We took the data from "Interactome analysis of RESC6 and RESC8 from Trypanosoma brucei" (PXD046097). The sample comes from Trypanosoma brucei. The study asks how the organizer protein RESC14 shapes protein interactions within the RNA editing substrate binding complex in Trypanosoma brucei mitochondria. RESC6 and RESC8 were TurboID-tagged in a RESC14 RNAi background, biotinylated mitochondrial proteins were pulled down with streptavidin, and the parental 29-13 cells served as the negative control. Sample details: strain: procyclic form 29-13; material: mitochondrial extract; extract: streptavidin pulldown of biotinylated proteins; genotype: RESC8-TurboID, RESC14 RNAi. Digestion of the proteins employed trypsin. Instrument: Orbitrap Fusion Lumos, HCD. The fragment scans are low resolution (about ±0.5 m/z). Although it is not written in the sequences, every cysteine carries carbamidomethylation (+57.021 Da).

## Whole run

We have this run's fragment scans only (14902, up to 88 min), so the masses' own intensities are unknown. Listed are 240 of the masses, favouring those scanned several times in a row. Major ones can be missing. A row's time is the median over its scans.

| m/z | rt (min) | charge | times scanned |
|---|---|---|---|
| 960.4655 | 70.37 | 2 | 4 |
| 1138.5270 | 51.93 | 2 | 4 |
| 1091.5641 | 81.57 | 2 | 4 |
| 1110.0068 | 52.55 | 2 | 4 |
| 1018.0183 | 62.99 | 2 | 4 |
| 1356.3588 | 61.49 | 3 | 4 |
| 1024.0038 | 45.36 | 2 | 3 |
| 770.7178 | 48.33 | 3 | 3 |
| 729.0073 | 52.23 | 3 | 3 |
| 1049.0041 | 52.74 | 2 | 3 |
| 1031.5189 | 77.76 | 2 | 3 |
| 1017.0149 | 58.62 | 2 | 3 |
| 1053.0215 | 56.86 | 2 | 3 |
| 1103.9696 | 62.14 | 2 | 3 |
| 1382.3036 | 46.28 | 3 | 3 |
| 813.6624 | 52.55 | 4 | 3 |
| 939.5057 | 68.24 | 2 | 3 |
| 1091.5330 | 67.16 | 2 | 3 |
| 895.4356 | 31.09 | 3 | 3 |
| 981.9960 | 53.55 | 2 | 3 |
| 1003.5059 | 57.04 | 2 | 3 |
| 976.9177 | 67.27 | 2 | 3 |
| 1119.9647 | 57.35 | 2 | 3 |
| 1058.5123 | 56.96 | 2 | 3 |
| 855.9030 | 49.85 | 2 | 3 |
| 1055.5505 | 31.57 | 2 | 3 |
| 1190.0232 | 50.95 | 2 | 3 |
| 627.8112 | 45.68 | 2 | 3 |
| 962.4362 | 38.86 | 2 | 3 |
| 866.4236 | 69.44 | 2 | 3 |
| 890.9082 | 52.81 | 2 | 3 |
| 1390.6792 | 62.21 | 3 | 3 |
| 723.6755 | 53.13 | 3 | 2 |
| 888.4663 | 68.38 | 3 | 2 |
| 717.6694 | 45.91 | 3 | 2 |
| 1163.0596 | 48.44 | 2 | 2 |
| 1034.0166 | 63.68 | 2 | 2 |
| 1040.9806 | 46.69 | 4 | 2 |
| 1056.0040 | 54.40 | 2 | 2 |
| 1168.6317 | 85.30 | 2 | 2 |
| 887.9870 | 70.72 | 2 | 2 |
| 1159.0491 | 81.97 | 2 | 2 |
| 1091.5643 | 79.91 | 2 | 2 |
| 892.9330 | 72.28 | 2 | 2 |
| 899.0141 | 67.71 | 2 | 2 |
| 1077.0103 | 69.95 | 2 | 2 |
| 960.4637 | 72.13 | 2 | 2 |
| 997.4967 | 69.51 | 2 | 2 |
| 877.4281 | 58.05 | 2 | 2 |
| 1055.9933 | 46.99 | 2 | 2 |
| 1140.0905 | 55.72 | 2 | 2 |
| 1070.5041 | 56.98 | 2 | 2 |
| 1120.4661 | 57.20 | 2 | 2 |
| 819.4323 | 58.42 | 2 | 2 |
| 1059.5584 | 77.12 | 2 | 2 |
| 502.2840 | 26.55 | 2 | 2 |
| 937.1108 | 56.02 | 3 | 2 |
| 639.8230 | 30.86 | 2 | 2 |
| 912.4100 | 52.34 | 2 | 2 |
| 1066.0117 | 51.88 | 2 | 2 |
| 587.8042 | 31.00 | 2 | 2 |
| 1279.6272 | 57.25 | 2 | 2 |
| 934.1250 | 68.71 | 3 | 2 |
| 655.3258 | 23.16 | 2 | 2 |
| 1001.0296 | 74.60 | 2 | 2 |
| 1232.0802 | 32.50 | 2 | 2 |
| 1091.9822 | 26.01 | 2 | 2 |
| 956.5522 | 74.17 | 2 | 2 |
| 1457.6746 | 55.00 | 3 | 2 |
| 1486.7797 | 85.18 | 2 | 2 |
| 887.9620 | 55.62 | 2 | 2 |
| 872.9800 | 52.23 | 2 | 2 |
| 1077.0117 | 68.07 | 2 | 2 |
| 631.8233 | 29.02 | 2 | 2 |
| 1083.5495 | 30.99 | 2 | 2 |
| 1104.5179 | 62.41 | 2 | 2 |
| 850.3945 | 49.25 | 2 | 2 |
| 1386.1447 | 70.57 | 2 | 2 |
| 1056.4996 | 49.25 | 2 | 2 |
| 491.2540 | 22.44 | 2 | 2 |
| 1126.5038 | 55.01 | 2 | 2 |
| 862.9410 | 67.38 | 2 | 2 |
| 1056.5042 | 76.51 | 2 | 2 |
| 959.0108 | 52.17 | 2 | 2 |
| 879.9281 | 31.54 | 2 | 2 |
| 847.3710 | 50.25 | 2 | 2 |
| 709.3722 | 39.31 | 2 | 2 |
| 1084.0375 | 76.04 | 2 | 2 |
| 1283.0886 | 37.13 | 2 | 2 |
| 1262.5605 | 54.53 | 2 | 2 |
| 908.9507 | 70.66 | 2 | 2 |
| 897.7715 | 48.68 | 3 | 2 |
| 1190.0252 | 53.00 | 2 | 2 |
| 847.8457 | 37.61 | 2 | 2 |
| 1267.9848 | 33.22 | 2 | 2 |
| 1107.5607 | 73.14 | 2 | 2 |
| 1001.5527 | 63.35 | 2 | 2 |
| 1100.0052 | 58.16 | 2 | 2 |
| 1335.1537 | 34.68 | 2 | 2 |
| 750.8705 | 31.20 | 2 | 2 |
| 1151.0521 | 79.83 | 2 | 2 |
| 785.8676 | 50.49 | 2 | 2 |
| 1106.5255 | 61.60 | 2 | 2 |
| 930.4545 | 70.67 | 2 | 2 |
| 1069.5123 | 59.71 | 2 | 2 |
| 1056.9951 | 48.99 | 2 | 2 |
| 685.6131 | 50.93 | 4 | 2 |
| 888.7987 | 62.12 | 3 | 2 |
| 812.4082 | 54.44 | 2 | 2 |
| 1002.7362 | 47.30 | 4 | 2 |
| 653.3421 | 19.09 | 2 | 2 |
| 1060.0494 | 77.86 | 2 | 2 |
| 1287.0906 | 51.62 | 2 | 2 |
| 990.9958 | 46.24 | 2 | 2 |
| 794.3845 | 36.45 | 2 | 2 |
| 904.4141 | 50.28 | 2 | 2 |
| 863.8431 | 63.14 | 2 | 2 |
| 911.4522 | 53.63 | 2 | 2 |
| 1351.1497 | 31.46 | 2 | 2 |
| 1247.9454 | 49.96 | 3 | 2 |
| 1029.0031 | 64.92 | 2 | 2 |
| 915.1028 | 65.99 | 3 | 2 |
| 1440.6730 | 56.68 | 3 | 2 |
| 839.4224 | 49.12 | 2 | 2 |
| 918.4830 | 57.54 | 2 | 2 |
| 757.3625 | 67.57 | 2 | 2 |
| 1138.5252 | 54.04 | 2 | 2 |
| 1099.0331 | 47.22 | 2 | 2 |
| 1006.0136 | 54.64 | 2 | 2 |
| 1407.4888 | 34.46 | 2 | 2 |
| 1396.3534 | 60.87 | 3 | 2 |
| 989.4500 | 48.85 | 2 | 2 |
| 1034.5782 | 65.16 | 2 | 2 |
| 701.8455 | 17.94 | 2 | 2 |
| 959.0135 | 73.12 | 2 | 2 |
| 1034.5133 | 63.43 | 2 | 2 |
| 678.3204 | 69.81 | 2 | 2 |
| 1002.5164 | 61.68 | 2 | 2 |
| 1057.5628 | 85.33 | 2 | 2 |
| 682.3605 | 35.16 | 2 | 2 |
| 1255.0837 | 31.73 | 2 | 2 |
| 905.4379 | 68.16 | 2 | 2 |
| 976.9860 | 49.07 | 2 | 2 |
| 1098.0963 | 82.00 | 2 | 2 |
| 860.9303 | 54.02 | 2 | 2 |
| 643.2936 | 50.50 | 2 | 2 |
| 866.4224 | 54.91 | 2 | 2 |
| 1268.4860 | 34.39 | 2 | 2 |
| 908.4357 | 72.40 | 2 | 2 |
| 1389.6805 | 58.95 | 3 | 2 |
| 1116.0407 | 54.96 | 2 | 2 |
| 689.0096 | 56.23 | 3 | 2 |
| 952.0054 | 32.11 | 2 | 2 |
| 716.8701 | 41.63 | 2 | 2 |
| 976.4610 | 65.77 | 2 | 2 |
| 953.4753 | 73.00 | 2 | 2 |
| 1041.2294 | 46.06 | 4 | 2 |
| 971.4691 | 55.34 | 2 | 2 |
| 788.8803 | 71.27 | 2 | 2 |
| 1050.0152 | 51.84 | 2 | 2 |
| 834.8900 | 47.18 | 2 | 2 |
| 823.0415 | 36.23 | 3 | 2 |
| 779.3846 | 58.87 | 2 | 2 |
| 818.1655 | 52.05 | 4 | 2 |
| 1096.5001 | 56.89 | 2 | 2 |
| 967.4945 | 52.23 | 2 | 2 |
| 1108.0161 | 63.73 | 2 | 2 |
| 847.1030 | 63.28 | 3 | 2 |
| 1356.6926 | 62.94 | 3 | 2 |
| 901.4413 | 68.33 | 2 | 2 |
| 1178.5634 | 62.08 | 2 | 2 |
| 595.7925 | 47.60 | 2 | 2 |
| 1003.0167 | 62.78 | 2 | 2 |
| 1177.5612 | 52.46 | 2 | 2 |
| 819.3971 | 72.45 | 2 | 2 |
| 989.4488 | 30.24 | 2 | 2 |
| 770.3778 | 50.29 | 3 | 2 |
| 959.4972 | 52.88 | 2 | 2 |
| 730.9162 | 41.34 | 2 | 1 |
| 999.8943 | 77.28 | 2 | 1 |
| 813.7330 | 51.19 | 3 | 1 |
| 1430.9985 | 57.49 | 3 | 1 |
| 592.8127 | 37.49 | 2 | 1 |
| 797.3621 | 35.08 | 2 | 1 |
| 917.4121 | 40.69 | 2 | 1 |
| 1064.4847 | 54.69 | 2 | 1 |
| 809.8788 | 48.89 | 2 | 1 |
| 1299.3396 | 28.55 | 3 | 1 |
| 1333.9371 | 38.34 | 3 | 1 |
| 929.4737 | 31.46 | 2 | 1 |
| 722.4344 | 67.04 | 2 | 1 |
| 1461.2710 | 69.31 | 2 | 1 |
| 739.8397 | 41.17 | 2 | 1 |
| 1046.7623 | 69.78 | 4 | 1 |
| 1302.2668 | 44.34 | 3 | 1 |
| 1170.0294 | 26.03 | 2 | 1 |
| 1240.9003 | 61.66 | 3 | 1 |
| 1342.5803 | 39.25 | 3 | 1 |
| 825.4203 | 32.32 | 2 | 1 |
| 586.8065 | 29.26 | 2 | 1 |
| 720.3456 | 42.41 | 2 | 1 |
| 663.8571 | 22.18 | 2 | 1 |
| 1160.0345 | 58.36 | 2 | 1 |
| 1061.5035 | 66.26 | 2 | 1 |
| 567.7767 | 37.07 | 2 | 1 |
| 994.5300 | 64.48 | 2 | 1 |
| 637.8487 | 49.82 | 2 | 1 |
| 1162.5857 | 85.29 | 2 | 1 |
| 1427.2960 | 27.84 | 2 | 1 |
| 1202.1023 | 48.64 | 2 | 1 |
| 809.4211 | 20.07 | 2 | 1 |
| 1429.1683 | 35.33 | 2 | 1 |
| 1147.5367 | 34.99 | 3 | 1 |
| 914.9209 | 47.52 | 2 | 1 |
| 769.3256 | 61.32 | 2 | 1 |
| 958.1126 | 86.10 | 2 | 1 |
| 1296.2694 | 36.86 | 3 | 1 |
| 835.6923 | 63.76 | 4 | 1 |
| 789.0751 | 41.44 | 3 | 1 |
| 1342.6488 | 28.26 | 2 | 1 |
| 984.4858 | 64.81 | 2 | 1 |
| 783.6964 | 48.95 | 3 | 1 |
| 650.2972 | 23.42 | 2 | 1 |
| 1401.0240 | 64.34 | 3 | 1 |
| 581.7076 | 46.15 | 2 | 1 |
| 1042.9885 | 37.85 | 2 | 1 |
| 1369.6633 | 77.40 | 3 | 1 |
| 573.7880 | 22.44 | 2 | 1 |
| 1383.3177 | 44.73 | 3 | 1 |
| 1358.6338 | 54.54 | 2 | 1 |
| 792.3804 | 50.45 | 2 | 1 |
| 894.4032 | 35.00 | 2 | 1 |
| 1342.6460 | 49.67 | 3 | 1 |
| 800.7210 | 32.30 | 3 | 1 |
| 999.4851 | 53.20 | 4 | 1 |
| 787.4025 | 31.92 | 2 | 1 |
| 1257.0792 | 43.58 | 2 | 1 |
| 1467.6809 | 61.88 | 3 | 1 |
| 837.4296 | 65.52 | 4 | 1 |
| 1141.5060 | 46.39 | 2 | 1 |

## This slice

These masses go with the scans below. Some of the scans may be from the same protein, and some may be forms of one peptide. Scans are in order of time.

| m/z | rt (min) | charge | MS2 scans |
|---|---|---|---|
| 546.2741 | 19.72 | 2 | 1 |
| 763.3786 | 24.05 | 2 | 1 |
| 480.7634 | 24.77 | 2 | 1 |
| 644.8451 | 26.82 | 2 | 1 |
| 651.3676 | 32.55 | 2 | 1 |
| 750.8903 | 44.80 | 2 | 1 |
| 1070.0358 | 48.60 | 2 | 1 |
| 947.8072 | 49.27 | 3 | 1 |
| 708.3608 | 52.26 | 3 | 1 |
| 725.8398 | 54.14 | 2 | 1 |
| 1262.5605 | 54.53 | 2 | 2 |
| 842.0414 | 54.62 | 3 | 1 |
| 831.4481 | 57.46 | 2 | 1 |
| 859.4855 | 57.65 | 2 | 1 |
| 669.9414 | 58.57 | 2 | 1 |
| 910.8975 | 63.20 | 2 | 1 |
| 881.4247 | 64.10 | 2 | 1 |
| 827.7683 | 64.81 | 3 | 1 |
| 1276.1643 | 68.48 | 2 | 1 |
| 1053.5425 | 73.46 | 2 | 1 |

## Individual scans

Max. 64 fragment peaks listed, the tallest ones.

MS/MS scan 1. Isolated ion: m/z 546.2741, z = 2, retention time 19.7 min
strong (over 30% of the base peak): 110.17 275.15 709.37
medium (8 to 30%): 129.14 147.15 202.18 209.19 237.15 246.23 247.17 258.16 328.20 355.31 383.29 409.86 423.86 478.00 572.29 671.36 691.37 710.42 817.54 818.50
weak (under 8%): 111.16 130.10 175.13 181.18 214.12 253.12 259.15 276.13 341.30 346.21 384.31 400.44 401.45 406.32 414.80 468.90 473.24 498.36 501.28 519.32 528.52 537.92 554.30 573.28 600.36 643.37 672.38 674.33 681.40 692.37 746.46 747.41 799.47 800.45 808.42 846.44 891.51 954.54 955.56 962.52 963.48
Interpretation: HHATFDHVK
Estimated probability: 99%
Source protein: Uncharacterized protein (Tb10.389.1160, Q388Z1)
Identified fragments: y1-18 129.14 | y1 147.15 | y2 246.23 | a2 247.17 | b2-17 258.16 | b2 275.15 | b3-18 328.20 | b3 346.21 | b6^2 355.31 | y3 383.29 | y3 13C 384.31 | b7^2 423.86 | y8^2 478.00 | y4 498.36 | a6 681.40 | b6-18 691.37 | b6-18 13C 692.37 | b6 709.37 | b6 13C 710.42 | y6 746.46 | y6 13C 747.41 | y7-18 799.47 | y7 817.54 | b7 846.44 | y8 954.54 | y8 13C 955.56

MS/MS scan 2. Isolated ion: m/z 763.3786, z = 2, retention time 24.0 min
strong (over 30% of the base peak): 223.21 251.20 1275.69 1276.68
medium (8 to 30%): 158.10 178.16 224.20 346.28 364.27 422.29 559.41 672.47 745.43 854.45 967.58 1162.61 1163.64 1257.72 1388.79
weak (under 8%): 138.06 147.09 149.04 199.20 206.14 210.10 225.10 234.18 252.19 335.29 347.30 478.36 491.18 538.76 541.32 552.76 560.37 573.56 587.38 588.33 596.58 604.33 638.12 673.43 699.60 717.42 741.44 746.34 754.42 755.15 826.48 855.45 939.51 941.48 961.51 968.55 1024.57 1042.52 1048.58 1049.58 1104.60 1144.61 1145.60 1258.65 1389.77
Interpretation: HIINSCEIHSTSK
Estimated probability: 99%
Source protein: Uncharacterized protein (Tb10.389.1160, Q388Z1)
Identified fragments: y1 147.09 | a2 223.21 | b2 251.20 | y3 335.29 | b3-18 346.28 | b3 364.27 | y4 422.29 | b4 478.36 | y5-18 541.32 | y5 559.41 | y5 13C 560.37 | y6 672.47 | y6 13C 673.43 | parent-18^2 754.42 | a7 826.48 | b7 854.45 | b7 13C 855.45 | a8 939.51 | y8 961.51 | b8 967.58 | b8 13C 968.55 | y9 1048.58 | y9 13C 1049.58 | b9 1104.60 | y10-18 1144.61 | y10-17 1145.60 | y10 1162.61 | y10 13C 1163.64 | y11-18 1257.72 | y11 1275.69 | y11 13C 1276.68 | y12 1388.79 | y12 13C 1389.77

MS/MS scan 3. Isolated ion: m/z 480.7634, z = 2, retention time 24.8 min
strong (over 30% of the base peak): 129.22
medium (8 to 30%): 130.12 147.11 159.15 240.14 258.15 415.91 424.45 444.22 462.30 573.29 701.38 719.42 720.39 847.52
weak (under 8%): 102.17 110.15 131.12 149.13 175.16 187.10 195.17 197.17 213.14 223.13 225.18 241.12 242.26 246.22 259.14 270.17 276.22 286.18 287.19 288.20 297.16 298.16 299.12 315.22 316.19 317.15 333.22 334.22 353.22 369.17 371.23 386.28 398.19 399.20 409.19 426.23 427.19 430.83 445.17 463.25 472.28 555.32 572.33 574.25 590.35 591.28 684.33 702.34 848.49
Interpretation: LKEQWEK
Estimated probability: 99%
Source protein: Uncharacterized protein (TB927.1.4230, Q4GYF5)
Identified fragments: y1-18 129.22 | y1 147.11 | imm W 159.15 | b2-17 225.18 | b2 242.26 | y2-18 258.15 | y2 276.22 | b3 371.23 | y6^2 424.45 | y3-18 444.22 | y3 462.30 | y3 13C 463.25 | y4-18 572.33 | y4-17 573.29 | y4-17 13C 574.25 | y4 590.35 | y4 13C 591.28 | y5-18 701.38 | y5 719.42 | y5 13C 720.39 | y6 847.52 | y6 13C 848.49

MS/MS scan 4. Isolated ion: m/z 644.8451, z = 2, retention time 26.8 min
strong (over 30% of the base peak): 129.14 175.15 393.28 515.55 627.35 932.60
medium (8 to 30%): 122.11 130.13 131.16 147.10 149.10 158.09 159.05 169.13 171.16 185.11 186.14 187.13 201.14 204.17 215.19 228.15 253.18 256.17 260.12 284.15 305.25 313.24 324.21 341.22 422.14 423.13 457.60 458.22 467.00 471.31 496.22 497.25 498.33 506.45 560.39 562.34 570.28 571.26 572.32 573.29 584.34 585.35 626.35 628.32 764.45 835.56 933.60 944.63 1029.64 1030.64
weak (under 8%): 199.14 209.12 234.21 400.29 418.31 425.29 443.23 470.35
Interpretation: SATPPATTGSITGK
Estimated probability: 99%
Source protein: Uncharacterized protein (Tb08.5H5.720, Q57UI2)
Identified fragments: y1-18 129.14 | a2 131.16 | y1 147.10 | b2 159.05 | y2-17 187.13 | y2 204.17 | b3 260.12 | y3 305.25 | y4-18 400.29 | y4 418.31 | y10^2 467.00 | a6 497.25 | y11^2 515.55 | y6 562.34 | b7 626.35 | y8 764.45 | y9 835.56 | y10 932.60 | y10 13C 933.60 | y11 1029.64 | y11 13C 1030.64

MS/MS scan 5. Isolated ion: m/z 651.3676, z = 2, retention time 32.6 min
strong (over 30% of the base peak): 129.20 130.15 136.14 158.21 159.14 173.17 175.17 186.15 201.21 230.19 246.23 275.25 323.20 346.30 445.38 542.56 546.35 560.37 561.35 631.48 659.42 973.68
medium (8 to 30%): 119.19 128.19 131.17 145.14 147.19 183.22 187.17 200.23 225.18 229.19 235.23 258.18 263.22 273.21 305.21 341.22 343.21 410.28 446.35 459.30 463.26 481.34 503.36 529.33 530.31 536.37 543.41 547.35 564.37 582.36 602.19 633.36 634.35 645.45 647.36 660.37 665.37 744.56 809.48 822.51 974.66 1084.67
Interpretation: VTQNDIWVAKK
Estimated probability: 99%
Source protein: Uncharacterized protein (Tb10.389.1160, Q388Z1)
Identified fragments: y1-18 129.20 | y1 147.19 | imm W 159.14 | a2 173.17 | b2-18 183.22 | b2 201.21 | y2 275.25 | y3 346.30 | y4 445.38 | y10^2 602.19 | y5 631.48 | y6 744.56 | y8 973.68 | y8 13C 974.66 | y9-17 1084.67

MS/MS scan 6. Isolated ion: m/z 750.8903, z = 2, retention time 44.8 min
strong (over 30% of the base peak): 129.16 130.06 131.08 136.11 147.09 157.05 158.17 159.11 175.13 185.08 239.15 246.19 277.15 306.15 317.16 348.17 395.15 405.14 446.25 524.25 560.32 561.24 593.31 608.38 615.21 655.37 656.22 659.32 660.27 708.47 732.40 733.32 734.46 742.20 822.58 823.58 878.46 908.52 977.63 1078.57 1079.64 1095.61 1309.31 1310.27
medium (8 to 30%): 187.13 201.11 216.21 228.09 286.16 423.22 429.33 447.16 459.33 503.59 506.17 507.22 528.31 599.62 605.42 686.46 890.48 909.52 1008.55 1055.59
Interpretation: SPTHTVEGVFEAVK
Estimated probability: 99%
Source protein: Small ribosomal subunit protein uS5 C-terminal domain-containing protein (Tb10.70.0530, Q38AX6)
Identified fragments: y1-18 129.16 | y1 147.09 | a2 157.05 | b2 185.08 | y2-18 228.09 | y2 246.19 | b3 286.16 | y3 317.16 | a4 395.15 | b4-18 or b8^2 405.14 | b4 423.22 | y4 446.25 | b5-18 506.17 | b5 524.25 | b10^2 528.31 | y5 593.31 | b6-18 605.42 | y11^2 608.38 | parent-18^2 742.20 | y8 878.46 | b9-18 890.48 | b9 908.52 | b9 13C 909.52 | y9 977.63 | b10 1055.59 | y10 1078.57 | y10 13C 1079.64

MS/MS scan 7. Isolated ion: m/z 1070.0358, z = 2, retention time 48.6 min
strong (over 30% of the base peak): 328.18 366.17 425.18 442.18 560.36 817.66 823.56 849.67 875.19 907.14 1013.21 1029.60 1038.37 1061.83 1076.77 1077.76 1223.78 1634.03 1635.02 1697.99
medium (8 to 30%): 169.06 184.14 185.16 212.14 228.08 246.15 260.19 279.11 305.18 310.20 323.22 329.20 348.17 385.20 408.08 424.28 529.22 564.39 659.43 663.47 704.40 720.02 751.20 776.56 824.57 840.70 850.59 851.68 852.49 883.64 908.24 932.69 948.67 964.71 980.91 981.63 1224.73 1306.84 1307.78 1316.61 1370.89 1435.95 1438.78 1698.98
Interpretation: NPDDPTEM[+15.9949]FPRPPQQILK
Estimated probability: 99%
Source protein: Uncharacterized protein (TB927.1.4230, Q4GYF5)
Identified fragments: a2 184.14 | b2 212.14 | y2 260.19 | b3-17 310.20 | b4-18 424.28 | b4-17 425.18 | b4 442.18 | y7 823.56 | y7 13C 824.57 | y14-18^2 840.70 | y14^2 849.67 | y15^2 907.14 | y16^2 964.71 | y17^2 1013.21 | y9 1076.77 | y9 13C 1077.76 | y10 1223.78 | y10 13C 1224.73 | b11 1316.61 | y11 1370.89 | y14 1697.99 | y14 13C 1698.98

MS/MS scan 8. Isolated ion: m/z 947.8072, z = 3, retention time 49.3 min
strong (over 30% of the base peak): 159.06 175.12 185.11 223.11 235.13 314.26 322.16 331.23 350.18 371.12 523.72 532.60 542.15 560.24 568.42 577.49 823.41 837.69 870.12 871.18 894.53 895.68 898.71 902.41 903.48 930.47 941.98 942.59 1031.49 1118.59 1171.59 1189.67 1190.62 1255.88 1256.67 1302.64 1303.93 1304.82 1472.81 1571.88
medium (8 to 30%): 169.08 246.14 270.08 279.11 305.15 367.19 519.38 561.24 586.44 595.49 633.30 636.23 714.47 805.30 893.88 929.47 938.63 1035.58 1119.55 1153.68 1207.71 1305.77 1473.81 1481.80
Interpretation: HPPPPSSPTTTAVVGIIASHASEEESSR
Estimated probability: 99%
Source protein: Piwi-like protein 1 (Tb10.70.5520, Q38C22)
Identified fragments: y1 175.12 | b2 235.13 | b3-18 314.26 | b12^2 586.44 | b6-18 or y11^2 595.49 | b13^2 636.23 | y24^3 or y7-18 805.30 | y7 823.41 | y25^3 837.69 | y26^3 870.12 | y8 894.53 | b9 898.71 | y27^3 902.41 | parent-18^3 941.98 | y9 1031.49 | y10 1118.59 | y10 13C 1119.55 | b12-18 1153.68 | b12 1171.59 | y11 1189.67 | y11 13C 1190.62 | y25^2 1255.88 | y12 1302.64 | y14 1472.81 | y14 13C 1473.81 | y15 1571.88

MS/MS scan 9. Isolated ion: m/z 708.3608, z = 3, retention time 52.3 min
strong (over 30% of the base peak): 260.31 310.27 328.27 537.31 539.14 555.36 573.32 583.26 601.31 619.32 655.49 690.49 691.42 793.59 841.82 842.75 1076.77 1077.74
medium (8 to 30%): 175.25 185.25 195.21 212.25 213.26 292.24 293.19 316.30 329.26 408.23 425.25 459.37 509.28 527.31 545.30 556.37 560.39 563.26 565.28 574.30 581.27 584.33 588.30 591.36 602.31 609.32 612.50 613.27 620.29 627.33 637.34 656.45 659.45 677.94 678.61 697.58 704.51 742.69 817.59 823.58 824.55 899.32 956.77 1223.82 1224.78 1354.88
Relative to scan 7, the neutral mass is about 16.00 Da lighter. Recurring here: that scan's b2, y2, y7, y9 and y10. Shifted by that mass, divided by the ion's charge: scan 7's y11 to 1354.88, y14^2 to 841.82, y15^2 to 899.32, y16^2 to 956.77.
Interpretation: NPDDPTEMFPRPPQQILK
Estimated probability: 99%
Source protein: Uncharacterized protein (TB927.1.4230, Q4GYF5)
Identified fragments: b2-17 195.21 | b2 212.25 | y2 260.31 | b3-17 310.27 | b4-17 425.25 | y9^2 539.14 | y10^2 or y5-17 612.50 | y11^2 677.94 | b12-18^2 690.49 | y12^2 742.69 | y7 823.58 | y7 13C 824.55 | y14^2 841.82 | y15^2 899.32 | y16^2 956.77 | y9 1076.77 | y9 13C 1077.74 | y10 1223.82 | y10 13C 1224.78 | y11 1354.88

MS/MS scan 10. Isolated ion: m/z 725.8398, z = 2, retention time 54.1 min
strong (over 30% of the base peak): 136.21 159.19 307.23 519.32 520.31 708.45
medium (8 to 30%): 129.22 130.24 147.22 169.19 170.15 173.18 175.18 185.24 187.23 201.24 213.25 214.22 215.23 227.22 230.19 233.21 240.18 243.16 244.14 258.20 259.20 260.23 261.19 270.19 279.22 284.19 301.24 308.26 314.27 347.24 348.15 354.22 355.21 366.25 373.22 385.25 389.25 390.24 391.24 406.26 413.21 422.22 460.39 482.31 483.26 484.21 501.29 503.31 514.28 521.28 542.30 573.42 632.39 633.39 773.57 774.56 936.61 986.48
Interpretation: WNEEFIIPDCK
Estimated probability: 99%
Source protein: Uncharacterized protein (Tb08.5H5.720, Q57UI2)
Identified fragments: y1-18 129.22 | y1 147.22 | b2-17 284.19 | b2 301.24 | y2 307.23 | b3-17 413.21 | y3 422.22 | y4-18 501.29 | y4 519.32 | y4 13C 520.31 | b4-17 542.30 | y5 632.39 | y5 13C 633.39

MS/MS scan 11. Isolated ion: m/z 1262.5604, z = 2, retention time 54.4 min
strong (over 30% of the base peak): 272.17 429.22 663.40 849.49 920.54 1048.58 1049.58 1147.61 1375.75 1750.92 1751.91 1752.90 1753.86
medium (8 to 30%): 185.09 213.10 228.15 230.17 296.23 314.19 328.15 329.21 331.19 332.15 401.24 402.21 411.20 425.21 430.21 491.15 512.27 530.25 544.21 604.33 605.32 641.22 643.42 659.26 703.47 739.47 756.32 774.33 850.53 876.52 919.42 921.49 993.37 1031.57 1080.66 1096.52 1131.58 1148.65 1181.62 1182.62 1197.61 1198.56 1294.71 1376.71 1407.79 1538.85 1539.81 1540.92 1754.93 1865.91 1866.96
Interpretation: ETDPSEDPDYDLVQAGEYVEPR
Estimated probability: 99%
Source protein: Uncharacterized protein (TB927.1.4230, Q4GYF5)
Identified fragments: b2-18 213.10 | y2 272.17 | b3-18 328.15 | y3 401.24 | b4-18 425.21 | b5-18 512.27 | b5 530.25 | b6-18 641.22 | b6 659.26 | y5 663.40 | b7-18 756.32 | b7 774.33 | y7 849.49 | y7 13C 850.53 | y8 920.54 | y8 13C 921.49 | y9-17 1031.57 | y9 1048.58 | y9 13C 1049.58 | b10-18 1131.58 | y10 1147.61 | y10 13C 1148.65 | y12 1375.75 | y12 13C 1376.71 | y13 1538.85 | y15 1750.92 | y15 13C 1751.91 | y16 1865.91 | y16 13C 1866.96

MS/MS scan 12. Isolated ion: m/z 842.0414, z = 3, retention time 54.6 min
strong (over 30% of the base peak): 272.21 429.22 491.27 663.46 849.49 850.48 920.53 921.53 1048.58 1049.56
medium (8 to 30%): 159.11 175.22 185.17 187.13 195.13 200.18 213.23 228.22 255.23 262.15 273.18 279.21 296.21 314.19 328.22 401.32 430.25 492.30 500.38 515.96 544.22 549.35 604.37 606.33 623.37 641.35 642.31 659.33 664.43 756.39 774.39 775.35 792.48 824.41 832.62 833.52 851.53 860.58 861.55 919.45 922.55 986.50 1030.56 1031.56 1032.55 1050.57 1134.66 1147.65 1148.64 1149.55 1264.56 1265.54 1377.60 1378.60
The same neutral mass as scan 11, in a different charge state and at about the same time. Recurring here: scan 11's b7, y2, y3, y5, y7, y8, y9 and y10.
Interpretation: ETDPSEDPDYDLVQAGEYVEPR
Estimated probability: 99%
Source protein: Uncharacterized protein (TB927.1.4230, Q4GYF5)
Identified fragments: y1 175.22 | y2-17 255.23 | y2 272.21 | b3-18 328.22 | y3 401.32 | y4 500.38 | b6-18 641.35 | b6-18 13C 642.31 | b6 659.33 | y5 663.46 | y5 13C 664.43 | b7-18 756.39 | b7 774.39 | b7 13C 775.35 | y6 792.48 | y7 849.49 | y7 13C 850.48 | y8 920.53 | y8 13C 921.53 | b9 986.50 | y9-18 1030.56 | y9-17 1031.56 | y9-17 13C 1032.55 | y9 1048.58 | y9 13C 1049.56 | y10 1147.65 | y10 13C 1148.64 | b11 1264.56 | b11 13C 1265.54 | b12 1377.60 | b12 13C 1378.60

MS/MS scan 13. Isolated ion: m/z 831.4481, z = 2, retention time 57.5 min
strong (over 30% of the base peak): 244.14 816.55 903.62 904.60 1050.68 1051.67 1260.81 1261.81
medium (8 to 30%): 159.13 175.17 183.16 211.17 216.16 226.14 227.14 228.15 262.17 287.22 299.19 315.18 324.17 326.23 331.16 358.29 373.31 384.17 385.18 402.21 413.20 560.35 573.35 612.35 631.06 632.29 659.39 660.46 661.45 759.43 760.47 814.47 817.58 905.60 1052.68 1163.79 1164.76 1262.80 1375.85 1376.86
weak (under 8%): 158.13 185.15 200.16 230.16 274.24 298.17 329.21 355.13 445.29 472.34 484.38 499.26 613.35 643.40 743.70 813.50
Interpretation: SAQDPLFSGVSTVVVR
Estimated probability: 99%
Source protein: Uncharacterized protein (Tb11.02.4120, Q385E4)
Identified fragments: y1-17 158.13 | b2 159.13 | y1 175.17 | y2 274.24 | b3 287.22 | y3 373.31 | b4-18 384.17 | b4-17 385.18 | b4 402.21 | y4 472.34 | b5 499.26 | y5 573.35 | b6 612.35 | y12^2 631.06 | y6-17 643.40 | y6 660.46 | y6 13C 661.45 | y14-18^2 743.70 | b7 759.43 | b7 13C 760.47 | y8 816.55 | y8 13C 817.58 | y9 903.62 | y9 13C 904.60 | y10 1050.68 | y10 13C 1051.67 | y11 1163.79 | y11 13C 1164.76 | y12 1260.81 | y12 13C 1261.81 | y13 1375.85 | y13 13C 1376.86

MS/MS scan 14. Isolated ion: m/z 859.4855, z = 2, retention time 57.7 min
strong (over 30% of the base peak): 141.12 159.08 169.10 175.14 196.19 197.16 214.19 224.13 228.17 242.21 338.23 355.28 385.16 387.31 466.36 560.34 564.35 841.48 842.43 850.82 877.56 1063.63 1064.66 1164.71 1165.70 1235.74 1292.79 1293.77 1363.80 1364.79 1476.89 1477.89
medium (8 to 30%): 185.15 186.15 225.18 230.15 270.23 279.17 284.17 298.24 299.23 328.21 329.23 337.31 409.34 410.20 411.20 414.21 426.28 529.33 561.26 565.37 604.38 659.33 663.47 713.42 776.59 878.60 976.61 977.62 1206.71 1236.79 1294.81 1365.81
Interpretation: QLLAGATSVTLVGQGFR
Estimated probability: 99%
Source protein: Uncharacterized protein (Tb08.26A17.330, Q57XE3)
Identified fragments: y1 175.14 | a2 214.19 | b2-18 224.13 | b2 242.21 | b3-18 337.31 | b3-17 338.23 | b3 355.28 | b4-17 409.34 | b4 426.28 | b5-17 466.36 | y5 564.35 | y5 13C 565.37 | y6 663.47 | y7 776.59 | b9 841.48 | parent-18^2 850.82 | y8 877.56 | y8 13C 878.60 | y9 976.61 | y9 13C 977.62 | y10 1063.63 | y10 13C 1064.66 | y11 1164.71 | y11 13C 1165.70 | y12 1235.74 | y12 13C 1236.79 | y13 1292.79 | y13 13C 1293.77 | y14 1363.80 | y14 13C 1364.79 | y15 1476.89 | y15 13C 1477.89

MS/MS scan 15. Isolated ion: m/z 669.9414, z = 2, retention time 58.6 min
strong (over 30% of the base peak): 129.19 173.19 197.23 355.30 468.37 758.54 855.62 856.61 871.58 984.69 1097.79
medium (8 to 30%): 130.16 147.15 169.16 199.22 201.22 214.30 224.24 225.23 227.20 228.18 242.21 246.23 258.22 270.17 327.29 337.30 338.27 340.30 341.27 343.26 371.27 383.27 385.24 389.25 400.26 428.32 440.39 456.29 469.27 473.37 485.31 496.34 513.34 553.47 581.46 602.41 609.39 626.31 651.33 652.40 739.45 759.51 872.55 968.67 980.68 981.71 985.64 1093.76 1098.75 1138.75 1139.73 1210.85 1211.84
Interpretation: KLLLLGVENLVK
Estimated probability: 99%
Source protein: Chaperonin Hsp60, mitochondrial, putative (Tb11.01.6680, Q381T1)
Identified fragments: y1-18 129.19 | y1 147.15 | a2 214.30 | b2-18 224.24 | b2 242.21 | y2 246.23 | a3 327.29 | b3-18 337.30 | b3 355.30 | a4 440.39 | y4-17 456.29 | b4 468.37 | b4 13C 469.27 | y4 473.37 | a5 553.47 | b5 581.46 | y5 602.41 | y7 758.54 | y7 13C 759.51 | y8 871.58 | y8 13C 872.55 | b9 980.68 | b9 13C 981.71 | y9 984.69 | y9 13C 985.64 | b10 1093.76 | y10 1097.79 | y10 13C 1098.75 | y11 1210.85 | y11 13C 1211.84

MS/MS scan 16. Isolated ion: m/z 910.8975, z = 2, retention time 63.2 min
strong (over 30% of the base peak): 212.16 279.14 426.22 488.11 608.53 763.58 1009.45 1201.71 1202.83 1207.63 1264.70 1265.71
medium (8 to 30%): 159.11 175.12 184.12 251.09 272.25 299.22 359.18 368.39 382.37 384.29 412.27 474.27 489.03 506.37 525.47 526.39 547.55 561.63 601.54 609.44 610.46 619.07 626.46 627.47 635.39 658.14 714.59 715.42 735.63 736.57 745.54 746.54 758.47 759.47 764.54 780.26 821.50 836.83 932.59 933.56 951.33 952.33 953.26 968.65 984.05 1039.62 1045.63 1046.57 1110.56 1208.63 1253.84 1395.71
Interpretation: YDFMGPTGMWEAYPR
Estimated probability: 99%
Source protein: Uncharacterized protein (TB927.1.4230, Q4GYF5)
Identified fragments: imm W 159.11 | y1 175.12 | a2 251.09 | y2 272.25 | b2 279.14 | b3 426.22 | y4 506.37 | y5 635.39 | y6 821.50 | y8 1009.45 | y9 1110.56 | y10 1207.63 | y10 13C 1208.63 | y11 1264.70 | y11 13C 1265.71 | y12 1395.71

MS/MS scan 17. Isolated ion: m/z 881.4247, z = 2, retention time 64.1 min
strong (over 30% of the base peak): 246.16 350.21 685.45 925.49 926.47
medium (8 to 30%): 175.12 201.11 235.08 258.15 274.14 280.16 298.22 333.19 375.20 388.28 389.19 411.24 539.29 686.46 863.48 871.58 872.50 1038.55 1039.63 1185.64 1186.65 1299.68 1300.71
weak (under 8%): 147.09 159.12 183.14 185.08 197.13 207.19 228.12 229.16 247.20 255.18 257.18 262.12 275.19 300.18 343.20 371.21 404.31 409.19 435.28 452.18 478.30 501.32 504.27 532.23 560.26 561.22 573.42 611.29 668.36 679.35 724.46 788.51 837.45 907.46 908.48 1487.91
Interpretation: YADINFLPSNSMFSR
Estimated probability: 99%
Source protein: Cytoskeleton-associated protein CAP5.5, putative (Tb04.1D20.740, Q57XZ9)
Identified fragments: y1 175.12 | a2 207.19 | b2 235.08 | y2 262.12 | b3-17 333.19 | b3 350.21 | y3 409.19 | a4 435.28 | b5-17 560.26 | b7 837.45 | y8-18 907.46 | y8-17 908.48 | y8 925.49 | y8 13C 926.47 | y9 1038.55 | y9 13C 1039.63 | y10 1185.64 | y10 13C 1186.65 | y11 1299.68 | y11 13C 1300.71

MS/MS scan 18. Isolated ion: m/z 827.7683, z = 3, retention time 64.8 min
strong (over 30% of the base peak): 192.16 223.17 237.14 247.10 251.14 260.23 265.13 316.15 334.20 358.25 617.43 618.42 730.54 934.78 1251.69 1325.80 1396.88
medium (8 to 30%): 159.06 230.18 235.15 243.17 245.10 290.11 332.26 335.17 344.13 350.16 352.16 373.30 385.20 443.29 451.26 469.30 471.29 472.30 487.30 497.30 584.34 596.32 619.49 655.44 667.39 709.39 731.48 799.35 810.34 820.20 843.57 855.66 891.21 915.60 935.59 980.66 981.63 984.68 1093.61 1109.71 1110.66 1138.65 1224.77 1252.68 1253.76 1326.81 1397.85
Interpretation: YTSYVSAANQATDEHILPFLLK
Estimated probability: 99%
Source protein: Uncharacterized protein (Tb10.389.1160, Q388Z1)
Identified fragments: a2 237.14 | y2-17 243.17 | b2-18 247.10 | y2 260.23 | b2 265.13 | b3-18 334.20 | b3 352.16 | y3 373.30 | a4 487.30 | b4-18 497.30 | b5-18 596.32 | y5 617.43 | y5 13C 618.42 | y6 730.54 | y6 13C 731.48 | y14^2 or b15^2 820.20 | y7 843.57 | y15^2 855.66 | y16^2 891.21 | y17^2 934.78 | y8 980.66 | y9 1109.71 | y9 13C 1110.66 | y10 1224.77 | y11 1325.80 | y11 13C 1326.81 | y12 1396.88 | y12 13C 1397.85

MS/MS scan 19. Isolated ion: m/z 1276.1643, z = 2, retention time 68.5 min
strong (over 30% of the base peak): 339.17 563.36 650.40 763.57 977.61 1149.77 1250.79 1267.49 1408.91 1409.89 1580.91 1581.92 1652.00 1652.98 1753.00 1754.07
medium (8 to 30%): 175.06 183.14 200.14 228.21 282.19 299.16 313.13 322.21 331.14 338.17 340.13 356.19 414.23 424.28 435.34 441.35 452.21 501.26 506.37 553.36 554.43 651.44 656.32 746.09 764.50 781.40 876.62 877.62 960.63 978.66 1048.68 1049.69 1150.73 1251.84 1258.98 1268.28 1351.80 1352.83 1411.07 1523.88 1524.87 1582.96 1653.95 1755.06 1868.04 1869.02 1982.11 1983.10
Interpretation: QVAGLTNDTAGDGTTTATILSGAIFR
Estimated probability: 99%
Source protein: Chaperonin Hsp60, mitochondrial, putative (Tb11.01.6680, Q381T1)
Identified fragments: y1 175.06 | a2 200.14 | b2 228.21 | b3-17 282.19 | b3 299.16 | y2 322.21 | b4-18 338.17 | b4-17 339.17 | b4 356.19 | y3 435.34 | a5 441.35 | b5-17 452.21 | y4 506.37 | b6-17 553.36 | y5 563.36 | y6 650.40 | y6 13C 651.44 | y7 763.57 | y7 13C 764.50 | b8-18 781.40 | y8 876.62 | y8 13C 877.62 | y9-17 960.63 | y9 977.61 | y9 13C 978.66 | y10 1048.68 | y10 13C 1049.69 | y11 1149.77 | y11 13C 1150.73 | y12 1250.79 | y12 13C 1251.84 | parent-18^2 1267.49 | y13 1351.80 | y13 13C 1352.83 | y14 1408.91 | y14 13C 1409.89 | y15 1523.88 | y15 13C 1524.87 | y16 1580.91 | y16 13C 1581.92 | y17 1652.00 | y17 13C 1652.98 | y18 1753.00 | y18 13C 1754.07 | y19 1868.04 | y19 13C 1869.02 | y20 1982.11 | y20 13C 1983.10

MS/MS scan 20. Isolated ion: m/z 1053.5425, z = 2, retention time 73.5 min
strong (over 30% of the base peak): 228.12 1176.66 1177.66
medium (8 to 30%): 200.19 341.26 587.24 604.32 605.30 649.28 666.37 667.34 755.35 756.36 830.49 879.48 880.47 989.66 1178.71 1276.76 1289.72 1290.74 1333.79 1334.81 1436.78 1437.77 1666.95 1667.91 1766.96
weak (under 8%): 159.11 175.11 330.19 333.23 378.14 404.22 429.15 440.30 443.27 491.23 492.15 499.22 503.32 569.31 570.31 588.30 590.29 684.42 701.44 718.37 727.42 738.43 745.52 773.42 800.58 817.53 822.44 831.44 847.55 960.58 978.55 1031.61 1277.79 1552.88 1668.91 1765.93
Interpretation: NILVDDFLPTVGGVPCYAR
Estimated probability: 99%
Source protein: Cytoskeleton-associated protein CAP5.5, putative (Tb04.1D20.740, Q57XZ9)
Identified fragments: y1 175.11 | a2 200.19 | b2 228.12 | b3 341.26 | b4 440.30 | y4 569.31 | y5-17 649.28 | y5 666.37 | y5 13C 667.34 | b7-17 800.58 | b7 817.53 | y7 822.44 | y8 879.48 | y8 13C 880.47 | y9-18 960.58 | y9 978.55 | y11 1176.66 | y11 13C 1177.66 | y12 1289.72 | y12 13C 1290.74 | y13 1436.78 | y13 13C 1437.77 | y15 1666.95 | y15 13C 1667.91 | y16 1765.93

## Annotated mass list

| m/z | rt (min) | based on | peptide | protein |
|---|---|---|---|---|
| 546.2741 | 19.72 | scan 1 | HHATFDHVK | Uncharacterized protein (Q388Z1) |
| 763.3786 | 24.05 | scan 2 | HIINSCEIHSTSK | Uncharacterized protein (Q388Z1) |
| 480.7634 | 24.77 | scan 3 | LKEQWEK | Uncharacterized protein (Q4GYF5) |
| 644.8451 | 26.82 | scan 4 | SATPPATTGSITGK | Tb08.5H5.720 |
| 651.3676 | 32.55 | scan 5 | VTQNDIWVAKK | Uncharacterized protein (Q388Z1) |
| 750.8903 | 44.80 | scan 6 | SPTHTVEGVFEAVK | Small ribosomal subunit protein uS5 C-terminal domain-containing protein (Q38AX6) |
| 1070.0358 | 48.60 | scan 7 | NPDDPTEM[+15.9949]FPRPPQQILK | Uncharacterized protein (Q4GYF5) |
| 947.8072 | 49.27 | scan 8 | HPPPPSSPTTTAVVGIIASHASEEESSR | Piwi-like protein 1 (Q38C22) |
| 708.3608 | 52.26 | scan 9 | NPDDPTEMFPRPPQQILK | Uncharacterized protein (Q4GYF5) |
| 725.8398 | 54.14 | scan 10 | WNEEFIIPDCK | Tb08.5H5.720 |
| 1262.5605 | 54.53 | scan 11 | ETDPSEDPDYDLVQAGEYVEPR | Uncharacterized protein (Q4GYF5) |
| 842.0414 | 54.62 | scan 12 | ETDPSEDPDYDLVQAGEYVEPR | Uncharacterized protein (Q4GYF5) |
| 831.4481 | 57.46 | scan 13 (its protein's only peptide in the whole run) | SAQDPLFSGVSTVVVR | Uncharacterized protein (Q385E4) (rests on one peptide) |
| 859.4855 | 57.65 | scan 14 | QLLAGATSVTLVGQGFR | Tb08.26A17.330 |
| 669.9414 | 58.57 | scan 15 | KLLLLGVENLVK | Chaperonin Hsp60, mitochondrial, putative (Q381T1) |
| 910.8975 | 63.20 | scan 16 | YDFMGPTGMWEAYPR | Uncharacterized protein (Q4GYF5) |
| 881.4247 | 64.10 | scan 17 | YADINFLPSNSMFSR | Tb04.1D20.740 |
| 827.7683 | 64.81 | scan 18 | YTSYVSAANQATDEHILPFLLK | Uncharacterized protein (Q388Z1) |
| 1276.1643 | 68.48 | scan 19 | QVAGLTNDTAGDGTTTATILSGAIFR | Chaperonin Hsp60, mitochondrial, putative (Q381T1) |
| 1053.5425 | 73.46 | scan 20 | NILVDDFLPTVGGVPCYAR | Tb04.1D20.740 |

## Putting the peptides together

- Scans 1, 2, 5 and 18: 4 peptides of Uncharacterized protein (Tb10.389.1160, Q388Z1). These scans cover residues 749-757, 760-772, 803-824 and 833-843 of its 850 residues.
- Scans 3, 7, 9, 11, 12 and 16: 4 peptides of Uncharacterized protein (TB927.1.4230, Q4GYF5). These scans cover residues 140-157, 176-190, 283-304 and 379-385 of its 426 residues.
- Scans 4 and 10: 2 peptides of Uncharacterized protein (Tb08.5H5.720, Q57UI2). These scans cover residues 1862-1872 and 2669-2682 of its 2880 residues.
- Scans 15 and 19: 2 peptides of Chaperonin Hsp60, mitochondrial, putative (Tb11.01.6680, Q381T1). These scans cover residues 27-38 and 89-114 of its 594 residues.
- Scans 17 and 20: 2 peptides of Cytoskeleton-associated protein CAP5.5, putative (Tb04.1D20.740, Q57XZ9). These scans cover residues 213-227 and 319-337 of its 853 residues.